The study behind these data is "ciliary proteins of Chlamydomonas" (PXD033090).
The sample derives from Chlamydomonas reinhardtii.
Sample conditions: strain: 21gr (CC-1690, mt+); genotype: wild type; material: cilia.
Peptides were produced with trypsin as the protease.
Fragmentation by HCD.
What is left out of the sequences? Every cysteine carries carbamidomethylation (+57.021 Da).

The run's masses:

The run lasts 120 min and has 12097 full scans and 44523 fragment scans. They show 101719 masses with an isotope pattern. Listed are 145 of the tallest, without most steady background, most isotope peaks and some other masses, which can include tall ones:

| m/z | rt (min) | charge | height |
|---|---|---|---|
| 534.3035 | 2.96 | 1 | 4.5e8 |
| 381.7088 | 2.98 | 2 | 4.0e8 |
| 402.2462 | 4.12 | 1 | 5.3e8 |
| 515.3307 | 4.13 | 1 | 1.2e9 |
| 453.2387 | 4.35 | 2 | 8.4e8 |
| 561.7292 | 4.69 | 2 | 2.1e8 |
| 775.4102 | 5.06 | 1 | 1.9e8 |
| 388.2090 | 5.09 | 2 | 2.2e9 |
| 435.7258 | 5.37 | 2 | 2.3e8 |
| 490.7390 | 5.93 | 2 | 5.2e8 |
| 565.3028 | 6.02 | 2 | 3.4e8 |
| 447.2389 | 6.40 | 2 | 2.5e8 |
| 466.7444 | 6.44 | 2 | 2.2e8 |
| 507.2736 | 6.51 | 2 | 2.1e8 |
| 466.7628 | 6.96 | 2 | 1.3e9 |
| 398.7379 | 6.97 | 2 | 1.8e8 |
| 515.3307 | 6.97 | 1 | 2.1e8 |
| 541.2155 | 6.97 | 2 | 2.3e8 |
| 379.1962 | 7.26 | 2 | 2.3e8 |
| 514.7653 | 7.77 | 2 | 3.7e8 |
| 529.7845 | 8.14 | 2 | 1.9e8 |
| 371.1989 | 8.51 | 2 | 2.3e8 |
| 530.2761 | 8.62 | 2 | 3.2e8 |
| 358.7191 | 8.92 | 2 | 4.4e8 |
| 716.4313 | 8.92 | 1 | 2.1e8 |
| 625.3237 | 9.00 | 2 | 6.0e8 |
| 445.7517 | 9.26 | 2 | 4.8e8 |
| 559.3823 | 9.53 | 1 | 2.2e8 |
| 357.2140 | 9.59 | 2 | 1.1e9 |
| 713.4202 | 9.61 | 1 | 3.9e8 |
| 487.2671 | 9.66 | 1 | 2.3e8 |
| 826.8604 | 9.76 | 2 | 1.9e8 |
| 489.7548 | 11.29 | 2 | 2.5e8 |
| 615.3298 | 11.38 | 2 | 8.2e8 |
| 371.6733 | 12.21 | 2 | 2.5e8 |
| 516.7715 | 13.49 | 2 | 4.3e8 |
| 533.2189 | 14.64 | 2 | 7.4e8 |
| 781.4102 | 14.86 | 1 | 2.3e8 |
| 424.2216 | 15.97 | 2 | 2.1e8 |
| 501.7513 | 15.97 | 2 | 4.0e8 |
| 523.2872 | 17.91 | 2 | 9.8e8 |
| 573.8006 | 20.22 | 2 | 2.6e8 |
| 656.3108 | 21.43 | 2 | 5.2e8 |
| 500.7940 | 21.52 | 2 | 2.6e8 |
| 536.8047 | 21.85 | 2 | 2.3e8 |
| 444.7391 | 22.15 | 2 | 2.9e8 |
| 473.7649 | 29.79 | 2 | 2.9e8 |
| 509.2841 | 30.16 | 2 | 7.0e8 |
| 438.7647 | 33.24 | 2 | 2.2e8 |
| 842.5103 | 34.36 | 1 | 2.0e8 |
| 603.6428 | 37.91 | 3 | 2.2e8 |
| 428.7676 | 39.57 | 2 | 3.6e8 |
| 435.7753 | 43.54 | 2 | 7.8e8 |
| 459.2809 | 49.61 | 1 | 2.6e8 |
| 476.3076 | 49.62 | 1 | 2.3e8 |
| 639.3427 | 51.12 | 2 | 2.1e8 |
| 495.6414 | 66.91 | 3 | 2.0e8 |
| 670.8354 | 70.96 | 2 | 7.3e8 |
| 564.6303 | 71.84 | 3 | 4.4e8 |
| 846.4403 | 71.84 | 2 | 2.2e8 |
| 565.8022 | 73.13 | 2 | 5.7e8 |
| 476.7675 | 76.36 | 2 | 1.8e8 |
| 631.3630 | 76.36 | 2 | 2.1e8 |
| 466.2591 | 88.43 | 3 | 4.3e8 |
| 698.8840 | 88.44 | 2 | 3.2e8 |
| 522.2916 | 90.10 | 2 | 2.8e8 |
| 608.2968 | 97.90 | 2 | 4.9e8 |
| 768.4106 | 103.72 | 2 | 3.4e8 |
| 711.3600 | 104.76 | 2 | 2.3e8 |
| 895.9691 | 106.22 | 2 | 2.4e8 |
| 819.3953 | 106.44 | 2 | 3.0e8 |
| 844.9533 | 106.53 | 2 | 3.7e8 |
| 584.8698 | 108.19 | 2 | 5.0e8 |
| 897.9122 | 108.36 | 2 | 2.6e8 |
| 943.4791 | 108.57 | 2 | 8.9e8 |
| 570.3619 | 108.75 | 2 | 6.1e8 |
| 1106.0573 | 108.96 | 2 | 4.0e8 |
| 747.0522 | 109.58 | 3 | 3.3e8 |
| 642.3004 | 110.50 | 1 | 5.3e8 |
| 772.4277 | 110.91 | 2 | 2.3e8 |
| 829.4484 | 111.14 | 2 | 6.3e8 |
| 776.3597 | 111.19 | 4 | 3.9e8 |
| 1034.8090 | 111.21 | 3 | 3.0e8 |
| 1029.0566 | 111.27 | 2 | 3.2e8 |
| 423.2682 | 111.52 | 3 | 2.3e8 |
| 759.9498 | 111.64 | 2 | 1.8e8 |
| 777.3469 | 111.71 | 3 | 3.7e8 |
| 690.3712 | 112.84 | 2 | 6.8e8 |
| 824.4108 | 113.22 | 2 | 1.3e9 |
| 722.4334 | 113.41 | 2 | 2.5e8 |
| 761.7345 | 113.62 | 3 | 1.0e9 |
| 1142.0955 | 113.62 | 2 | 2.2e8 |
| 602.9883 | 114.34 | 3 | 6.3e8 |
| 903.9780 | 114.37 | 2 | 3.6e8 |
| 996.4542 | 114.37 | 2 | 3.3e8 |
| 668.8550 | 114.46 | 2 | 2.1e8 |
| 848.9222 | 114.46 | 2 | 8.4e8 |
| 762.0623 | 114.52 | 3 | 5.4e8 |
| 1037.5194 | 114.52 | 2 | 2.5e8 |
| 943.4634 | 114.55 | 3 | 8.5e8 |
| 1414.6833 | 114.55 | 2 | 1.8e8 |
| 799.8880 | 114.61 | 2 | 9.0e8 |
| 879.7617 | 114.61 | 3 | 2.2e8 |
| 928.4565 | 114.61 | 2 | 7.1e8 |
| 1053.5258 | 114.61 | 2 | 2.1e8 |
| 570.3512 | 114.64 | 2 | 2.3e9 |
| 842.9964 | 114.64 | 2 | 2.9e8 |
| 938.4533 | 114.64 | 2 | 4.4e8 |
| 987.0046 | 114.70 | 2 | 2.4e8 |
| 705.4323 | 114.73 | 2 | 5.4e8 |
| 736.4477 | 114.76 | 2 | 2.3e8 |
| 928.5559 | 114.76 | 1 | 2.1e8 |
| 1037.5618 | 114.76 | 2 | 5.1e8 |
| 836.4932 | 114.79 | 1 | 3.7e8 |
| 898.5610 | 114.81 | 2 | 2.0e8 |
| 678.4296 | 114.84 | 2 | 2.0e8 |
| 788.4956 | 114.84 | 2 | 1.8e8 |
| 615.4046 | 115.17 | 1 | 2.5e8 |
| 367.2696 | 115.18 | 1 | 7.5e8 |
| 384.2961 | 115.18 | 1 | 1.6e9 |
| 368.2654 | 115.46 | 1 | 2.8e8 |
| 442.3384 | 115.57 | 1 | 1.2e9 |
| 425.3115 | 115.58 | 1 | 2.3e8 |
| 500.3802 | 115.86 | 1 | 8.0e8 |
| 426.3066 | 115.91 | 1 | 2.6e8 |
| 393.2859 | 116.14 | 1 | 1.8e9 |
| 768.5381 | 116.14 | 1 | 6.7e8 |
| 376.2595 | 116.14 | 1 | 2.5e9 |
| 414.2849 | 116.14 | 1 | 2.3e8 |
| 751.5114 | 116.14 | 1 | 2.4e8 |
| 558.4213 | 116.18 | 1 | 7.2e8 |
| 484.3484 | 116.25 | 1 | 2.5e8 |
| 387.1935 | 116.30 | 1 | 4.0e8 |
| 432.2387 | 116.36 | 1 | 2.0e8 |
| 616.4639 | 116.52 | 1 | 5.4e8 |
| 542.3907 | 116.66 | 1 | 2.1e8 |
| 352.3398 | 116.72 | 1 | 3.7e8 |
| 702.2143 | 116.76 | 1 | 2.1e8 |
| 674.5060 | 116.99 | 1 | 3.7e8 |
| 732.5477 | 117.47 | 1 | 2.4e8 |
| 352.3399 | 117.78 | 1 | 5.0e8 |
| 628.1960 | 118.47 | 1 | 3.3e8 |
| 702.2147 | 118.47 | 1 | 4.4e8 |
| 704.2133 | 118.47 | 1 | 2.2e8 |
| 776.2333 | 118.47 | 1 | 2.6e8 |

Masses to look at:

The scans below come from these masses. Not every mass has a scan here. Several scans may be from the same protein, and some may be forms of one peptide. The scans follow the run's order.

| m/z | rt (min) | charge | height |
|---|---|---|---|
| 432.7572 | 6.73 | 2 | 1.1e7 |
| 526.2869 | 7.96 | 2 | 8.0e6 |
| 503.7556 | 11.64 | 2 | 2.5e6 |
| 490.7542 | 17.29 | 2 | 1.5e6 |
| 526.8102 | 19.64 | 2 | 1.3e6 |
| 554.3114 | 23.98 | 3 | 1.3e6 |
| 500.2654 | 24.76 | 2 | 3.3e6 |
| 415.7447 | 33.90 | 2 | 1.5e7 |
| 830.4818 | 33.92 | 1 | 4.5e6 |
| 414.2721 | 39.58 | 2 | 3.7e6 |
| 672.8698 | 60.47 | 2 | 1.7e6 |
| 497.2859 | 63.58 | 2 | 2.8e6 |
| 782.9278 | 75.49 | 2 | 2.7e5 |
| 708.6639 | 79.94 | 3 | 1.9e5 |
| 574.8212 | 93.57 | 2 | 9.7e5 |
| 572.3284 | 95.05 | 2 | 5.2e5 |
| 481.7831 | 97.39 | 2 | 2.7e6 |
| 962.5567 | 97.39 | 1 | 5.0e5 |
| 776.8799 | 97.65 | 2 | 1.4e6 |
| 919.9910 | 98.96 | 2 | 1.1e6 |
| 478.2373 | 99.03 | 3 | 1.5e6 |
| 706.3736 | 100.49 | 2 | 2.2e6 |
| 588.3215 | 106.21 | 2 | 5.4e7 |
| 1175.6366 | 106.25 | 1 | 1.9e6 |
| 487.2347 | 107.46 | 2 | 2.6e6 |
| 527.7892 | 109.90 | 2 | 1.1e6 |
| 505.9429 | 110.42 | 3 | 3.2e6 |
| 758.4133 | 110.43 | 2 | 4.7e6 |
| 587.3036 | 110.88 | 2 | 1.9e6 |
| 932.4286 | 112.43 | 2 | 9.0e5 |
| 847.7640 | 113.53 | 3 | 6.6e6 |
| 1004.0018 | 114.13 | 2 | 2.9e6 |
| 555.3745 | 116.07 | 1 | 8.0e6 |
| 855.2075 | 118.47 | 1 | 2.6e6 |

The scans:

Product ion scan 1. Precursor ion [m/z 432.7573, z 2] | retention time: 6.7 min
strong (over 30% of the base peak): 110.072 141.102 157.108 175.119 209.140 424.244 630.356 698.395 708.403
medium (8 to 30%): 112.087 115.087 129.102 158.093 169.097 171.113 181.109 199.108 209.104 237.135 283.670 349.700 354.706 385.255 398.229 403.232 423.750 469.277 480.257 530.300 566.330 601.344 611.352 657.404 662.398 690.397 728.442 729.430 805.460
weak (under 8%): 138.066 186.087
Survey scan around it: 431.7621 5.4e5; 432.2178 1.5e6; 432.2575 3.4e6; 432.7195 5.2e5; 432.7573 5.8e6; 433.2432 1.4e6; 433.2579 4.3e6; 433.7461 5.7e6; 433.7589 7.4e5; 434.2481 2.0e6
Interpretation: RPPEPLR
Reliability: very high
Ion assignments:
175.119  y1
424.244  precursor-NH3++
708.403  y6
157.108  y1-H2O
480.257  b4
385.255  y3
112.087  imm(R-NH3)
237.135  b2-NH3
158.093  y1-NH3
662.398  a6
611.352  y5
354.706  y6++
423.750  precursor-H2O++
690.397  b6

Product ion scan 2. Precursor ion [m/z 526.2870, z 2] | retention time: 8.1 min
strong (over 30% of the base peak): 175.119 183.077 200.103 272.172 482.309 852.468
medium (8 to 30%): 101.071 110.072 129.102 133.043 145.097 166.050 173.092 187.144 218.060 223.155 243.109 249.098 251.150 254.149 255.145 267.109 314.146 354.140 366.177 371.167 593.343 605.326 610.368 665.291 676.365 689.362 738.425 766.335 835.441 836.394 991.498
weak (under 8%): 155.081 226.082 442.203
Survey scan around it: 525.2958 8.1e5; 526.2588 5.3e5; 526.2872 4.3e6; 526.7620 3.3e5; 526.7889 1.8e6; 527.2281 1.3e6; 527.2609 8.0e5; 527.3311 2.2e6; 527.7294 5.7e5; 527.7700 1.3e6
Interpretation: AQNQQPLPR
Reliability: very high
Ion assignments:
482.309  y4
852.468  y7
200.103  b2
272.172  y2
175.119  y1
183.077  b2-NH3
610.368  y5
243.109  internal QN
738.425  y6
101.071  imm(Q)
255.145  y2-NH3
835.441  y7-NH3
593.343  y5-NH3
371.167  internal QNQ
314.146  b3
442.203  b4

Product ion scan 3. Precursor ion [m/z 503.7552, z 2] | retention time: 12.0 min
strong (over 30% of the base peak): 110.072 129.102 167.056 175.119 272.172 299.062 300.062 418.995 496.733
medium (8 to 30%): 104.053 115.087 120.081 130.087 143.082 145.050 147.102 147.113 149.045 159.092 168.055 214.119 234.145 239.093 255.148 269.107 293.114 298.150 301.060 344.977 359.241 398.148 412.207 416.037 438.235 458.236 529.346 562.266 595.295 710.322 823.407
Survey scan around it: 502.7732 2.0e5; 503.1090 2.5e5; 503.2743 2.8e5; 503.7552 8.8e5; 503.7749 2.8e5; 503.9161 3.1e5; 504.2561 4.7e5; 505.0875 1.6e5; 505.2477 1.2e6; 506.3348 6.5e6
Interpretation: MHEYLVSK
Reliability: very high
Ion assignments:
110.072  imm(H)
129.102  y1-H2O
269.107  b2
234.145  y2
147.113  y1
130.087  y1-NH3
438.235  y7++
398.148  b3
104.053  imm(M)

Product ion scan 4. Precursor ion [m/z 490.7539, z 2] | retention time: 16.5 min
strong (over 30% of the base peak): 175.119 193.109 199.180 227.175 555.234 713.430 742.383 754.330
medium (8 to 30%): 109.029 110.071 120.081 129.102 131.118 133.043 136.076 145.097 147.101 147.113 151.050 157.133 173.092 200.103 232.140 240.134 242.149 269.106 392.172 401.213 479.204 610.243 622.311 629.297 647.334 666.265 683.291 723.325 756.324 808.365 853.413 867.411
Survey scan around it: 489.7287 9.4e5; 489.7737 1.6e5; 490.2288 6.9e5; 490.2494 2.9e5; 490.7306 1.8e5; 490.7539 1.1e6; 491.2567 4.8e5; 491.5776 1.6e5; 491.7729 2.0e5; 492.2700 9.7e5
Interpretation: ILAQYCGR
Reliability: very high
Ion assignments:
754.330  y6
199.180  a2
175.119  y1
227.175  b2
555.234  y4
867.411  y7
683.291  y5
136.076  imm(Y)
232.140  y2
392.172  y3
200.103  internal AQ
133.043  imm(C(cam))
666.265  y5-NH3

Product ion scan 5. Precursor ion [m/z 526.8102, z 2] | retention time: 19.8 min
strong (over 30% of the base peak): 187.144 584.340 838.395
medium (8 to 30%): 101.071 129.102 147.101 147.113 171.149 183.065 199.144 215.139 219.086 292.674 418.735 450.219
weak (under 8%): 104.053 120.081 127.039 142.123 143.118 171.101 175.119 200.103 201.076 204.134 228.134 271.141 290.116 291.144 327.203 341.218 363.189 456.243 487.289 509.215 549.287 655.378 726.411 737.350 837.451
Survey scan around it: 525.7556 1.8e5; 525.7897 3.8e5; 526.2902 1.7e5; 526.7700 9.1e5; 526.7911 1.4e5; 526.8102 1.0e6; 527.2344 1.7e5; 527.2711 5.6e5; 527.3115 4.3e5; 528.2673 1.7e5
Interpretation: VVQAAPPSVGK
Reliability: very high
Ion assignments:
584.340  y6
171.149  a2
101.071  imm(Q)
418.735  y9-H2O++
199.144  b2
292.674  y6++
147.113  y1
129.102  y1-H2O
655.378  y7
487.289  y5
726.411  y8
327.203  b3
204.134  y2
837.451  y9-NH3
271.141  internal QAA

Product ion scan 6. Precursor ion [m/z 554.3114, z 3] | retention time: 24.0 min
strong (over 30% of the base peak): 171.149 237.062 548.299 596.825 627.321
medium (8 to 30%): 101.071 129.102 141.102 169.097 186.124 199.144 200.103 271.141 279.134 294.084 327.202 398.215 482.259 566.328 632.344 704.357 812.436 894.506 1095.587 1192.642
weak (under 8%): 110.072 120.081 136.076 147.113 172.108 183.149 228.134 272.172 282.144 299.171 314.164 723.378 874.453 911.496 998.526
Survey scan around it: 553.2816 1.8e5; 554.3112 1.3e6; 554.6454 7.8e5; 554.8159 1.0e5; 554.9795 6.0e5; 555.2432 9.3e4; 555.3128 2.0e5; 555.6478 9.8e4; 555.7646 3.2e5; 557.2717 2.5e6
Against scan 5, the neutral mass is about 608.31 Da heavier. The peaks in common include scan 5's b2 and b3. Shifted by that mass, divided by the ion's charge: scan 5's y2 to 812.436 (y8 here), y5 to 1095.587 (y11 here), y6 to 1192.642 (y12 here), y6++ to 596.825 (y12++ here).
Interpretation: VVQAAPPSVGKPSGNPR
Reliability: very high
Ion assignments:
596.825  y12++
171.149  a2
627.321  y6
548.299  y11++
186.124  internal GK
101.071  imm(Q)
1095.587  y11
812.436  y8
199.144  b2
200.103  internal QA
169.097  internal AP
327.202  b3
141.102  internal AP-CO
271.141  internal QAA
1192.642  y12
632.344  y13++
566.328  b6
723.378  y15-NH3++
314.164  y6++
282.144  internal PPS
172.108  internal QA-CO
228.134  internal VQ
299.171  internal VQA
272.172  y2
911.496  y9

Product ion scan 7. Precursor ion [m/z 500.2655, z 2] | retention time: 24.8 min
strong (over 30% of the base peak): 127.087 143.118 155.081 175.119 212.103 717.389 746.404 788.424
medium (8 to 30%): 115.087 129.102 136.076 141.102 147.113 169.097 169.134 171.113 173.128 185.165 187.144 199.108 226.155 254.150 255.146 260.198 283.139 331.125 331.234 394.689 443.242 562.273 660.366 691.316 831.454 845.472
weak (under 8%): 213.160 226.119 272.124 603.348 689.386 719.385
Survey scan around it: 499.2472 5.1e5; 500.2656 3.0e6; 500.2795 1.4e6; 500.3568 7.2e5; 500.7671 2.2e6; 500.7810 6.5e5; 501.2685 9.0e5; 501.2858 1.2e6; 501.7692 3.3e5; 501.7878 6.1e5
Interpretation: GGPAGGSILDR
Reliability: very high
Ion assignments:
717.389  y7
212.103  b3
788.424  y8
175.119  y1
660.366  y6
255.146  a4
443.242  y9++
283.139  b4
603.348  y5
226.119  internal GPA

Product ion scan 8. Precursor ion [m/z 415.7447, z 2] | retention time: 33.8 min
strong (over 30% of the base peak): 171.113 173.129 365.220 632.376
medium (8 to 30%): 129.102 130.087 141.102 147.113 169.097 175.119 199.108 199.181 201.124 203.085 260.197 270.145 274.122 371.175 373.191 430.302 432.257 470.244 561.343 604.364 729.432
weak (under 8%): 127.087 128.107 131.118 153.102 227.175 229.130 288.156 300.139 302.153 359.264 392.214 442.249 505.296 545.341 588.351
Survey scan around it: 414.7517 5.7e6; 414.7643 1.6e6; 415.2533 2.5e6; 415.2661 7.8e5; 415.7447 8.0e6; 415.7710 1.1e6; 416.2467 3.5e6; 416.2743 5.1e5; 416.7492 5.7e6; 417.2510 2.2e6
Interpretation: TPAMAVLK
Reliability: very high
Ion assignments:
632.376  y6
365.220  y7++
171.113  a2
147.113  y1
129.102  y1-H2O
260.197  y2
141.102  internal PA-CO
561.343  y5
130.087  y1-NH3
371.175  internal PAMA
169.097  internal PA
274.122  internal AMA
430.302  y4
470.244  internal PAMAV
270.145  b3
199.108  b2
729.432  y7
203.085  internal AM
373.191  internal AMAV
300.139  internal PAM
302.153  internal MAV
359.264  y3

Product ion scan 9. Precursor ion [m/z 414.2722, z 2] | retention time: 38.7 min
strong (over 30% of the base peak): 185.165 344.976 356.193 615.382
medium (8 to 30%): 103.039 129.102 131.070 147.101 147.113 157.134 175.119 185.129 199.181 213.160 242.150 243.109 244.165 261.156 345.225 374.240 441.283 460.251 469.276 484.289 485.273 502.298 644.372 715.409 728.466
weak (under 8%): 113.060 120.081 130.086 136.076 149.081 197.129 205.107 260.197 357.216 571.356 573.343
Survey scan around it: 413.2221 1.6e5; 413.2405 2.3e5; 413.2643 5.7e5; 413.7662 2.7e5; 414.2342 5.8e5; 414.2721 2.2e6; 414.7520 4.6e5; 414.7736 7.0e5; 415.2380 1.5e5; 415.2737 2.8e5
Interpretation: VLLQNLK
Reliability: very high
Ion assignments:
185.165  a2
615.382  y5
356.193  internal LQN
213.160  b2
728.466  y6
374.240  y3
242.150  internal LQ
129.102  y1-H2O
502.298  y4
485.273  y4-NH3
147.113  y1
469.276  internal LLQN
243.109  internal QN
484.289  y4-H2O
130.086  y1-NH3
357.216  y3-NH3
260.197  y2

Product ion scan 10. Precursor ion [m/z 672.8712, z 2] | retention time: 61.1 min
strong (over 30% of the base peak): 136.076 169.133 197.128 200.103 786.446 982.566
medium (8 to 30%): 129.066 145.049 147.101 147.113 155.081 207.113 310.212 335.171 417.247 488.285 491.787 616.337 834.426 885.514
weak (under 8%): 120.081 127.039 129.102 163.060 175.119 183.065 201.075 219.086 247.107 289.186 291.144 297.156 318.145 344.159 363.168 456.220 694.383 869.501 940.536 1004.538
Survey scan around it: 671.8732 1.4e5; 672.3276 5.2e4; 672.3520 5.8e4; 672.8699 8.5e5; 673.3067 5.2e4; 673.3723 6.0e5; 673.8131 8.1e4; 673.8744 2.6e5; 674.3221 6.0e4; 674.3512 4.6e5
Interpretation: AGAYPVLGGAAGAAAK
Reliability: very high
Ion assignments:
136.076  imm(Y)
982.566  y12
200.103  b3
786.446  y10
169.133  internal PV-CO
197.128  internal PV
335.171  a4
885.514  y11
491.787  y12++
129.066  b2
417.247  y5
310.212  internal PVL
147.113  y1
488.285  y6
616.337  y8
129.102  y1-H2O
289.186  y3
363.168  b4

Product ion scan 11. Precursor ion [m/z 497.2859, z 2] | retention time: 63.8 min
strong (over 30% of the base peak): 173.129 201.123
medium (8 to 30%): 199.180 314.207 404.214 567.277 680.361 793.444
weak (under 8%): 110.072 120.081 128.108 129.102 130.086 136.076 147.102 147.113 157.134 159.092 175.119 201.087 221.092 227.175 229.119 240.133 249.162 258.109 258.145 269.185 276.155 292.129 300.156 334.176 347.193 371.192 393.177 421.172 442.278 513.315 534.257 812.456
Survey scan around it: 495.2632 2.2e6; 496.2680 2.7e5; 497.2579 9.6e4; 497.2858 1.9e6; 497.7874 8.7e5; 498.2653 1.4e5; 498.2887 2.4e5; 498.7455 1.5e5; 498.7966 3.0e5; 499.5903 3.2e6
Interpretation: SLLLYGAEK
Reliability: very high
Ion assignments:
173.129  a2
201.123  b2
567.277  y5
793.444  y7
680.361  y6
404.214  y4
199.180  internal LL-CO
314.207  b3
276.155  y2
258.145  y2-H2O
147.113  y1
136.076  imm(Y)
292.129  internal YGA
129.102  y1-H2O
227.175  internal LL
347.193  y3
421.172  internal YGAE
221.092  internal YG
130.086  y1-NH3
334.176  internal LYG
201.087  internal AE
258.109  internal GAE

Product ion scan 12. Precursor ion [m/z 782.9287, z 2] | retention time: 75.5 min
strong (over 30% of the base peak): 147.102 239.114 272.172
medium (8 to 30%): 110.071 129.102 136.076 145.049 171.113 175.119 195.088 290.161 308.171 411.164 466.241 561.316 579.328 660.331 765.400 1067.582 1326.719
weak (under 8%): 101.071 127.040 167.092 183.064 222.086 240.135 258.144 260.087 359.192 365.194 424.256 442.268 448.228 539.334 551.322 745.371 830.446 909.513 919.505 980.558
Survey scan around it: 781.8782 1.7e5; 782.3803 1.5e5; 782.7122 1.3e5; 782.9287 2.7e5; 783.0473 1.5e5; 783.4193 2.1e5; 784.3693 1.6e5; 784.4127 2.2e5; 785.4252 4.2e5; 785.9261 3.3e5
Interpretation: THGDIGVGLAALNAQK
Reliability: low
Ion assignments:
239.114  b2
110.071  imm(H)
411.164  b4
1326.719  y14
129.102  y1-H2O
258.144  y2-NH3
101.071  imm(Q)

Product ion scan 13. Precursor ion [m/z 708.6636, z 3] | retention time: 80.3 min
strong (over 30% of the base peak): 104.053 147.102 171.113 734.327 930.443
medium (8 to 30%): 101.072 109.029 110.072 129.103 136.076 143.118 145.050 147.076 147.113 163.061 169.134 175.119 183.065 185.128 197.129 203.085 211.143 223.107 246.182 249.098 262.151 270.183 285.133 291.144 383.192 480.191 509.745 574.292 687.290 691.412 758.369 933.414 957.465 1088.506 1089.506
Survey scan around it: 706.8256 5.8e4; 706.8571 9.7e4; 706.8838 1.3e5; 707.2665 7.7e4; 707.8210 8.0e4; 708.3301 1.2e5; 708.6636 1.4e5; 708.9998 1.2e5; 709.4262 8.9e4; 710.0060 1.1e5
Interpretation: no confident match

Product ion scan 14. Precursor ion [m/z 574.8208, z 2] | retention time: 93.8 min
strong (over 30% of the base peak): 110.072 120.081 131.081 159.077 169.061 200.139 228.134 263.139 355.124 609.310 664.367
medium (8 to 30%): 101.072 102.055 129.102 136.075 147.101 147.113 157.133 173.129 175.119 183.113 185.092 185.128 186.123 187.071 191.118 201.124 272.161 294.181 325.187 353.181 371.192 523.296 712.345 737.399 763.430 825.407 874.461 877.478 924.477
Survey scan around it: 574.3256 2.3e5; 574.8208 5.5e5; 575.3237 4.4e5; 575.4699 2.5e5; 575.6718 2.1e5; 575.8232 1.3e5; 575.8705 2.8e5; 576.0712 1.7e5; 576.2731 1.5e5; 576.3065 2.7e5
Interpretation: SALNVPSSVFK
Reliability: very high
Ion assignments:
664.367  y6
120.081  imm(F)
159.077  b2
131.081  a2
294.181  y2
272.161  b3
877.478  y8
763.430  y7
129.102  y1-H2O
371.192  internal VPSS
147.113  y1

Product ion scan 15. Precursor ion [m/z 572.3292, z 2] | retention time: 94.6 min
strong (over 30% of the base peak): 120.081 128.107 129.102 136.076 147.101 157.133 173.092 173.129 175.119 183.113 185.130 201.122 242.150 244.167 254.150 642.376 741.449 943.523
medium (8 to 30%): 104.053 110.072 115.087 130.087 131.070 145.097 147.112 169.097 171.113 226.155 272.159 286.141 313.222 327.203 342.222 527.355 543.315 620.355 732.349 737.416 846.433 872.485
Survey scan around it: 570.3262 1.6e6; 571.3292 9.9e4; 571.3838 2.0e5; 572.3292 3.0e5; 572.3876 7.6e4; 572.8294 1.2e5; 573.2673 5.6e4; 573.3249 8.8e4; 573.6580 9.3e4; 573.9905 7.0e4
Interpretation: VTAMVN(+0.98)GLLPK
Reliability: very high
Ion assignments:
173.129  a2
244.167  y2
183.113  b2-H2O
254.150  b3-H2O
201.122  b2
642.376  y6
173.092  internal TA
129.102  y1-H2O
741.449  y7
943.523  y9
145.097  internal TA-CO
147.112  y1
130.087  y1-NH3
527.355  y5
272.159  b3
872.485  y8
226.155  y2-H2O
171.113  internal GL
104.053  imm(M)

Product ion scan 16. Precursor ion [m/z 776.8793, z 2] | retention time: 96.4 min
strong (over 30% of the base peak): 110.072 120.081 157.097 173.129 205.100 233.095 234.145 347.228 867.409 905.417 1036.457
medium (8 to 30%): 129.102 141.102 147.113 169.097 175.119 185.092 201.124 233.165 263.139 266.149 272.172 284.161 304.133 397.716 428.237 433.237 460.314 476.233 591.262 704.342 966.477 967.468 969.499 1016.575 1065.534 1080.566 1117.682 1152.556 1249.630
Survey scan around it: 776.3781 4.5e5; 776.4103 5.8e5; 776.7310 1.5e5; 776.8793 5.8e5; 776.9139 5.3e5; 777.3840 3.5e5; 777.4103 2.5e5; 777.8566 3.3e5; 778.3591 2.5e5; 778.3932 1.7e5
Interpretation: TMAPSVVYIDEAEK
Reliability: high
Ion assignments:
233.095  b2
205.100  a2
867.409  y7
966.477  y8
129.102  y1-H2O
147.113  y1
1249.630  y11
284.161  internal PSV
591.262  y5
266.149  internal PSV-H2O
304.133  b3
704.342  y6
476.233  y4

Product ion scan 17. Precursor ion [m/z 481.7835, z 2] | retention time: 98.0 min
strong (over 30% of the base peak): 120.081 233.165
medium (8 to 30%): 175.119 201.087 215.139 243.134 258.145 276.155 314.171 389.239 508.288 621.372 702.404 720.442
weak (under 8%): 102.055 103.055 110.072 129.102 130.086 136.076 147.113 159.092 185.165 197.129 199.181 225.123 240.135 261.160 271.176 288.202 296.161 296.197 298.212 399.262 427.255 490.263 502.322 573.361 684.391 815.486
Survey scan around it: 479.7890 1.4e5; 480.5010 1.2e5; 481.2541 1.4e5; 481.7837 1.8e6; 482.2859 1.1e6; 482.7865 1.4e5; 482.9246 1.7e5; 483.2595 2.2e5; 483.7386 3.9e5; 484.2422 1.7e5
Interpretation: FLEALIEK
Reliability: very high
Ion assignments:
120.081  imm(F)
233.165  a2
215.139  internal LE-CO
702.404  y6
243.134  internal LE
314.171  internal LEA
276.155  y2
258.145  y2-H2O
389.239  y3
201.087  internal EA
573.361  y5
261.160  b2
147.113  y1
815.486  y7
427.255  internal LEAL
129.102  y1-H2O
684.391  y6-H2O
130.086  y1-NH3
296.161  internal LEA-H2O
502.322  y4
225.123  internal LE-H2O
102.055  imm(E)
298.212  internal ALI

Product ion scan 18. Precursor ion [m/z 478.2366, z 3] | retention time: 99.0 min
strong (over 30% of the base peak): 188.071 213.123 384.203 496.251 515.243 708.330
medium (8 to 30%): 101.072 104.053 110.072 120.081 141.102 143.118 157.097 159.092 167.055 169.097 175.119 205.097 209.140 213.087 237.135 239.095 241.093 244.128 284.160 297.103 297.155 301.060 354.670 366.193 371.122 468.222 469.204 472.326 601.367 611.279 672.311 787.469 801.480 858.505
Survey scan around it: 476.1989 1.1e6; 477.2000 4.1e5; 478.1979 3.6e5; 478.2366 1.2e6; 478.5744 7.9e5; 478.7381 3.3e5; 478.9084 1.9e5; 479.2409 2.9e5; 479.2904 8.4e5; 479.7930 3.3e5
Interpretation: HVFMPLPDYASR
Reliability: high
Ion assignments:
515.243  b4
708.330  y6
496.251  y4
384.203  b3
110.072  imm(H)
611.279  y5
237.135  b2
175.119  y1
366.193  b3-H2O
209.140  a2
104.053  imm(M)
354.670  y6++
120.081  imm(F)
213.087  internal PD

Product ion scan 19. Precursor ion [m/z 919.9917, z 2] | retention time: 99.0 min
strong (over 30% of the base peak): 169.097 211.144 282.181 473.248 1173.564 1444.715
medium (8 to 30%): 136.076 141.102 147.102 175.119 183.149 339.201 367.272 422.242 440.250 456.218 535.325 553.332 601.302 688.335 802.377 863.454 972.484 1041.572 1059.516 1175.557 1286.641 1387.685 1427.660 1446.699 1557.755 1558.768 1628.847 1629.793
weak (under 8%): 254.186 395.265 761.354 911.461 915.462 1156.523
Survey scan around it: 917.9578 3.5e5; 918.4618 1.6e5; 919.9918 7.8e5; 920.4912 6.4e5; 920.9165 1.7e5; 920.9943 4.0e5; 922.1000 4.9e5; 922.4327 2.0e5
Interpretation: LPAIGTINSGINSGAPSNR
Reliability: very high
Ion assignments:
282.181  b3
1444.715  y15
473.248  y4
1173.564  y12
211.144  b2
169.097  internal PA
802.377  y8
183.149  a2
1059.516  y11
367.272  a4
972.484  y10
535.325  b6-H2O
1628.847  y17
1286.641  y13
339.201  internal PAIG
1387.685  y14
863.454  y18++
601.302  y6
553.332  b6
688.335  y7
175.119  y1
456.218  y4-NH3
141.102  internal PA-CO
440.250  internal PAIGT
395.265  b4
915.462  y9
254.186  a3
1156.523  y12-NH3

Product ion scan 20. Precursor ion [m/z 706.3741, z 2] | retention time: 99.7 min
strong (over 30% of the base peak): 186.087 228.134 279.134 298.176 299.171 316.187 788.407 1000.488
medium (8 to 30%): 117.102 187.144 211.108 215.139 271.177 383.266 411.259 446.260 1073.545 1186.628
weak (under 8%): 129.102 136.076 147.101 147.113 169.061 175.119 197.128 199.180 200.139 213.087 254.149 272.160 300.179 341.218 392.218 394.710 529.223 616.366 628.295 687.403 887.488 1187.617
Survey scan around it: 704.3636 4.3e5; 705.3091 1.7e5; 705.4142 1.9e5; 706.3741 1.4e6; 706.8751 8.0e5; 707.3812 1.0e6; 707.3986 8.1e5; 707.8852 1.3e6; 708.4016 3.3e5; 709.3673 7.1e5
Interpretation: ANIIPDPSMAQVR
Reliability: high
Ion assignments:
186.087  b2
788.407  y7
299.171  b3
1000.488  y9
271.177  a3
341.218  internal NII
175.119  y1
169.061  b2-NH3
394.710  y7++

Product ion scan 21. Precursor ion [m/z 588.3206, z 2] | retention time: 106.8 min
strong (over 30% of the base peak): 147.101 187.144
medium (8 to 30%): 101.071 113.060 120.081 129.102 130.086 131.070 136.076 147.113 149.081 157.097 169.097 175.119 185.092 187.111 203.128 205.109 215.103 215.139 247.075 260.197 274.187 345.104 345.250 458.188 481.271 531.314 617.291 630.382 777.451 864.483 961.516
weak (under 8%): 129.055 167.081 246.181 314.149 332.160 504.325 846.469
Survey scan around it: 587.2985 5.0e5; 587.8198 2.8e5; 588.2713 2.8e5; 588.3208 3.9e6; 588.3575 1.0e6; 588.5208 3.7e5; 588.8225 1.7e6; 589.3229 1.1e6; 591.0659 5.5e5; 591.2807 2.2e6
Interpretation: VDPSFVADVVK
Reliability: very high
Ion assignments:
864.483  y8
147.113  y1
777.451  y7
481.271  y9++
120.081  imm(F)
630.382  y6
531.314  y5
129.102  y1-H2O
187.111  a2
215.103  b2
130.086  y1-NH3
345.250  y3
617.291  internal PSFVAD
246.181  y2
846.469  y8-H2O
314.149  internal PSF-H2O
332.160  internal PSF

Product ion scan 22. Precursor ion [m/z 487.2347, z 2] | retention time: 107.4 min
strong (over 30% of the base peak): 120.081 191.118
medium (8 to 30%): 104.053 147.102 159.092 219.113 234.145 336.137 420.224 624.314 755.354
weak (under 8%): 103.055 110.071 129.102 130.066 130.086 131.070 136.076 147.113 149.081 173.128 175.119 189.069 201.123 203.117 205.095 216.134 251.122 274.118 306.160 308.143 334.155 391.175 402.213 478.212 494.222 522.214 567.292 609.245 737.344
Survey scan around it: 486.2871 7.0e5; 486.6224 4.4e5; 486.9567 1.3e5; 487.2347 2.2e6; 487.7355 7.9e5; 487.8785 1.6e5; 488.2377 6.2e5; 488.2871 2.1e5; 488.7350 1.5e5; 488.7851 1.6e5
Interpretation: AFMGFWSK
Reliability: very high
Ion assignments:
120.081  imm(F)
191.118  a2
159.092  imm(W)
624.314  y5
219.113  b2
234.145  y2
755.354  y6
420.224  y3
104.053  imm(M)
336.137  internal FMG
129.102  y1-H2O
147.113  y1
189.069  internal MG
567.292  y4
216.134  y2-H2O
130.086  y1-NH3
391.175  internal GFW
274.118  internal WS
522.214  internal MGFW
205.095  internal GF
402.213  y3-H2O
306.160  internal FW-CO
334.155  internal FW
737.344  y6-H2O

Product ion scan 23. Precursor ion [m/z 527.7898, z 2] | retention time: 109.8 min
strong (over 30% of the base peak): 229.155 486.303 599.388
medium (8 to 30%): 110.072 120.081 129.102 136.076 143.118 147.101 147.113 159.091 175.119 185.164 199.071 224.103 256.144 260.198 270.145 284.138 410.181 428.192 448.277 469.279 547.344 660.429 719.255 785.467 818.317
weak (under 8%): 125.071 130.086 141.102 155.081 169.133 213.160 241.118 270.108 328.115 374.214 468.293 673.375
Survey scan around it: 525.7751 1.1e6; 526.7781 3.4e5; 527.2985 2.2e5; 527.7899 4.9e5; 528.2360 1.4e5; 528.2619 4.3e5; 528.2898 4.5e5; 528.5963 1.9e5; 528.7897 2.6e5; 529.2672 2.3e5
Interpretation: DGPWLPTLR
Reliability: very high
Ion assignments:
486.303  y4
599.388  y5
785.467  y6
175.119  y1
159.091  imm(W)
469.279  y4-NH3
270.108  b3
468.293  y4-H2O

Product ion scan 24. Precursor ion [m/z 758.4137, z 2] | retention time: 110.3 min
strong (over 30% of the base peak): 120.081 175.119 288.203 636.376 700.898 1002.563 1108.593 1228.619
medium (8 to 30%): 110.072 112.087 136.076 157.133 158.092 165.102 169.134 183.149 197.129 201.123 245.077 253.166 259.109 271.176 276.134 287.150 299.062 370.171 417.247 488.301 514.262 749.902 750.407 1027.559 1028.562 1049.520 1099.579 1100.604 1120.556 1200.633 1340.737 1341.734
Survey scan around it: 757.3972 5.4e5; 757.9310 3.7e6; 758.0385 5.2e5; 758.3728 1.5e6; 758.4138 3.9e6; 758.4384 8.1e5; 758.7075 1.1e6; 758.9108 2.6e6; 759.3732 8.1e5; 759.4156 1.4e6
Interpretation: DELRPIVFEEIR
Reliability: very high
Ion assignments:
175.119  y1
120.081  imm(F)
288.203  y2
636.376  y10++
1002.563  y8
700.898  y11++
1228.619  b10
245.077  b2
514.262  b4
417.247  y3
1099.579  b9
112.087  imm(R-NH3)
750.407  precursor-NH3++ isotope
158.092  y1-NH3
271.176  y2-NH3
1200.633  a10
749.902  precursor-NH3++

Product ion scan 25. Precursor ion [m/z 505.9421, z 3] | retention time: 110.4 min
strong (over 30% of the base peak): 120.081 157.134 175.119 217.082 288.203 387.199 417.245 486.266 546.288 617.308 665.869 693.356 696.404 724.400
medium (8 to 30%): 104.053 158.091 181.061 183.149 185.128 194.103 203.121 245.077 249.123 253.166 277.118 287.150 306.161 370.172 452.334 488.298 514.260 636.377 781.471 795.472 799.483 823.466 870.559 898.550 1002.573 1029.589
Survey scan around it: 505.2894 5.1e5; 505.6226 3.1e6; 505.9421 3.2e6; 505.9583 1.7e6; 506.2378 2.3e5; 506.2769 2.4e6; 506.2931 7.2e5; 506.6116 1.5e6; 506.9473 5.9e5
Same neutral mass as scan 24, at another charge and at about the same time. Shared peaks include scan 24's b2, b4, y1, y2, y3 and y10++.
Interpretation: DELRPIVFEEIR
Reliability: high
Ion assignments:
175.119  y1
120.081  imm(F)
693.356  y5
288.203  y2
724.400  b6
546.288  y4
217.082  a2
696.404  a6
417.245  y3
636.377  y10++
823.466  b7
795.472  a7
514.260  b4
245.077  b2
306.161  b5++
249.123  b4-NH3++
277.118  internal FE
158.091  y1-NH3
Likely co-fragmented peptide: ALFRPITVMVPDR, charge 3, m/z 505.62; its peaks: b2 185.128, y3 387.199, y4 486.266, b4 488.298, y5 617.308, b7 799.483, b8 898.550, b9 1029.589

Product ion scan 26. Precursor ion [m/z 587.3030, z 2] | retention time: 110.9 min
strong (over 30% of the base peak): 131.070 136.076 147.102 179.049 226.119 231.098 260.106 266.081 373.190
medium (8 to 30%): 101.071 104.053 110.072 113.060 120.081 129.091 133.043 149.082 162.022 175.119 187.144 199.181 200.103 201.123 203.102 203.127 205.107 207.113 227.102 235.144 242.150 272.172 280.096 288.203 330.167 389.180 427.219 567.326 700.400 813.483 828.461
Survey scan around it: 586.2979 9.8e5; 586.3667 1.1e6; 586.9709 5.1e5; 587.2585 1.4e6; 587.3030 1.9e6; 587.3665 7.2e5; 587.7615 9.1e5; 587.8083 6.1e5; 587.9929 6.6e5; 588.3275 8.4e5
Interpretation: no confident match

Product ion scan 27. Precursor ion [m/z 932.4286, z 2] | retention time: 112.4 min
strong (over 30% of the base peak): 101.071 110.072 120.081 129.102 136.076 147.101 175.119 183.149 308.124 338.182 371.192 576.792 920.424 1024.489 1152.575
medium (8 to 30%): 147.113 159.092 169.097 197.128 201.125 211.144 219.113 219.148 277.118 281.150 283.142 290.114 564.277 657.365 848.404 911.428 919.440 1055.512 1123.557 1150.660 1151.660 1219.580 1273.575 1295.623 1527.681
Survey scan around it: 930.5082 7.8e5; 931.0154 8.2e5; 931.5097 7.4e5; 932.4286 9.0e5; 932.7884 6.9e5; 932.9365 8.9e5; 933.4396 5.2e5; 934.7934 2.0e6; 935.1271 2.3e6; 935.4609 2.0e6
Interpretation: none found

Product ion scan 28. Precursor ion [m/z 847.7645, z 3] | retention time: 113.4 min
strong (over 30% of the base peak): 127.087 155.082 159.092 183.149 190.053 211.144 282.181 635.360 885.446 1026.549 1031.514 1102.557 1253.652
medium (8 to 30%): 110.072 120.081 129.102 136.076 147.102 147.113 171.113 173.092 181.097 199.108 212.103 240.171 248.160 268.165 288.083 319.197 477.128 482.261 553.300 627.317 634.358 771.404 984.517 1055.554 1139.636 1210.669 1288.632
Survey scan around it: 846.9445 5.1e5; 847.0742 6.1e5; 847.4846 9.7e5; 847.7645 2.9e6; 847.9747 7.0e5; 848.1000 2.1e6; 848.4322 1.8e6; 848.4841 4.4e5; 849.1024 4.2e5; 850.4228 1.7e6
Interpretation: GPIQNLDDHLANPTAVNAFAYATK
Reliability: very high
Ion assignments:
155.082  b2
127.087  a2
183.149  internal PI-CO
211.144  internal PI
1253.652  y12
885.446  y8
110.072  imm(H)
173.092  internal TA
319.197  y3
248.160  y2
240.171  a3
1055.554  y10
136.076  imm(Y)
147.113  y1
268.165  b3
482.261  y4
984.517  y9
553.300  y5
129.102  y1-H2O
181.097  internal PT-H2O
1288.632  b12
171.113  internal AV
771.404  y7
199.108  internal PT
120.081  imm(F)
212.103  internal NP

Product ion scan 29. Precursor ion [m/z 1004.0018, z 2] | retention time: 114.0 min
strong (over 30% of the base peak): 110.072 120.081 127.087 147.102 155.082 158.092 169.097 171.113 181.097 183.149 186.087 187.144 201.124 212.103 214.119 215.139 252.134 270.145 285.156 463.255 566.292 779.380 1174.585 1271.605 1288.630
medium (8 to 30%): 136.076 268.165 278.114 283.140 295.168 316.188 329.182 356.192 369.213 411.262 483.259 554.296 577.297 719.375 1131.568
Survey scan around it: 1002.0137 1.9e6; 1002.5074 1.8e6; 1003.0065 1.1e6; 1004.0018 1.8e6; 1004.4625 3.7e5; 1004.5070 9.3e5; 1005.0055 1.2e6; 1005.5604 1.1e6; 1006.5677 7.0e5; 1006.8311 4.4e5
Relative to scan 28, the neutral mass is about 534.28 Da lighter. The peaks in common include that scan's b2, b3 and b12. Shifted by that mass: that scan's y12 to 719.375 (y7 here).
Interpretation: GPIQNLDDHLANPTAVNAF
Reliability: high
Ion assignments:
155.082  b2
1288.630  b12
285.156  internal AVN
1174.585  b11
779.380  b15++
270.145  internal PTA
252.134  internal PTA-H2O
127.087  a2
110.072  imm(H)
120.081  imm(F)
1271.605  b12-NH3
554.296  internal PTAVNA
369.213  internal PTAV
356.192  internal IQN
268.165  b3
483.259  internal PTAVN
719.375  y7
283.140  internal ANP

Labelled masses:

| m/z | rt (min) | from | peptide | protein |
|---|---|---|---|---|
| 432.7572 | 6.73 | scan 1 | RPPEPLR | Uncharacterized protein (A8IU61) |
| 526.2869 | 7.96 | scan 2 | AQNQQPLPR | Uncharacterized protein (A8IU61) |
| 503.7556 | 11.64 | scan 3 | MHEYLVSK | Uncharacterized protein (A8IU61) |
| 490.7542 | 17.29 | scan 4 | ILAQYCGR | Uncharacterized protein (A8IU61) |
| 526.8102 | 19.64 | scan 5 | VVQAAPPSVGK | Uncharacterized protein (A8IU61) |
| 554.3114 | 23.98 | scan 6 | VVQAAPPSVGKPSGNPR | Uncharacterized protein (A8IU61) |
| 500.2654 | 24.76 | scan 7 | GGPAGGSILDR | Uncharacterized protein (A8IU61) |
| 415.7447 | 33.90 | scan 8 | TPAMAVLK | ATPase AAA-type core domain-containing protein (A0A2K3DJI6) |
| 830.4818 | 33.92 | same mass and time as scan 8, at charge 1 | TPAMAVLK | ATPase AAA-type core domain-containing protein (A0A2K3DJI6) |
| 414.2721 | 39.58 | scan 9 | VLLQNLK | ATPase AAA-type core domain-containing protein (A0A2K3DJI6) |
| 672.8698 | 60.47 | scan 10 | AGAYPVLGGAAGAAAK | Uncharacterized protein (A8IU61) |
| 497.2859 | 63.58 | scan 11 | SLLLYGAEK | ATPase AAA-type core domain-containing protein (A0A2K3DJI6) |
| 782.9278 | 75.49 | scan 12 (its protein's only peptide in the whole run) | THGDIGVGLAALNAQK (uncertain) | Uncharacterized protein (A8JIK3), if the peptide is right (rests on one peptide) |
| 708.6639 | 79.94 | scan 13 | unassigned | - |
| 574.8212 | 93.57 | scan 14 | SALNVPSSVFK | ACR2.2 |
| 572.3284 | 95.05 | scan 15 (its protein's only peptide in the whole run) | VTAMVN(+0.98)GLLPK | Pherophorin domain-containing protein (A8IYF5) (rests on one peptide) |
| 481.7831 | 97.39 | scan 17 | FLEALIEK | ATPase AAA-type core domain-containing protein (A0A2K3DJI6) |
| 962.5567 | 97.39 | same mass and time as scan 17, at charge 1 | FLEALIEK | ATPase AAA-type core domain-containing protein (A0A2K3DJI6) |
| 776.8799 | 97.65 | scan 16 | TMAPSVVYIDEAEK | ATPase AAA-type core domain-containing protein (A0A2K3DJI6) |
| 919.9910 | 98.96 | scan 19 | LPAIGTINSGINSGAPSNR | Uncharacterized protein (A8IU61) |
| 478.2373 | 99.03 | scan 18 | HVFMPLPDYASR | ATPase AAA-type core domain-containing protein (A0A2K3DJI6) |
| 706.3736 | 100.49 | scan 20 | ANIIPDPSMAQVR | ATPase AAA-type core domain-containing protein (A0A2K3DJI6) |
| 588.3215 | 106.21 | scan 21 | VDPSFVADVVK | ACR2.2 |
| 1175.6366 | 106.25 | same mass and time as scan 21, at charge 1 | VDPSFVADVVK | ACR2.2 |
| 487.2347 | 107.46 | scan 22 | AFMGFWSK | ATPase AAA-type core domain-containing protein (A0A2K3DJI6) |
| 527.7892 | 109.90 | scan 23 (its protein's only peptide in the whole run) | DGPWLPTLR | Pre-PUA domain-containing protein (A0A2K3CMS4) (rests on one peptide) |
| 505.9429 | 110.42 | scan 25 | DELRPIVFEEIR | ATPase AAA-type core domain-containing protein (A0A2K3DJI6) |
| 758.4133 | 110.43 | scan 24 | DELRPIVFEEIR | ATPase AAA-type core domain-containing protein (A0A2K3DJI6) |
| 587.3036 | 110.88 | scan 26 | unassigned | - |
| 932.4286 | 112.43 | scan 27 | unassigned | - |
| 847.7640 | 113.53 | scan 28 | GPIQNLDDHLANPTAVNAFAYATK | a variant or close relative of LhcII-1.3 |
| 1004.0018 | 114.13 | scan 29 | GPIQNLDDHLANPTAVNAF | a variant or close relative of LhcII-1.3 |
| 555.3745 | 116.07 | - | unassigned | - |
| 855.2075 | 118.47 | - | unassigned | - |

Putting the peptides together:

- Scans 1, 2, 3, 4, 5, 6, 7, 10 and 19: 9 peptides of Uncharacterized protein (CHLRE_07g350350v5, A8IU61). These scans cover residues 14-21, 36-71, 163-169, 171-179, 477-484, 734-749 and 769-779 of its 1301 residues.
- Scans 8, 9, 11, 16, 17, 18, 20, 22, 24 and 25: 9 peptides of ATPase AAA-type core domain-containing protein (CHLRE_07g325762v5, A0A2K3DJI6). These scans cover residues 135-142, 424-435, 444-450, 535-547, 572-580, 628-641, 698-717 and 804-811 of its 836 residues.
- Scans 14 and 21: 2 peptides of Arsenate reductase (ACR2.2, A8IUB5). These scans cover residues 16-26 and 50-60 of its 147 residues.
- Scans 28 and 29: 2 peptides of Chlorophyll a-b binding protein, chloroplastic (LhcII-1.3, Q93WL4) or of its close relatives.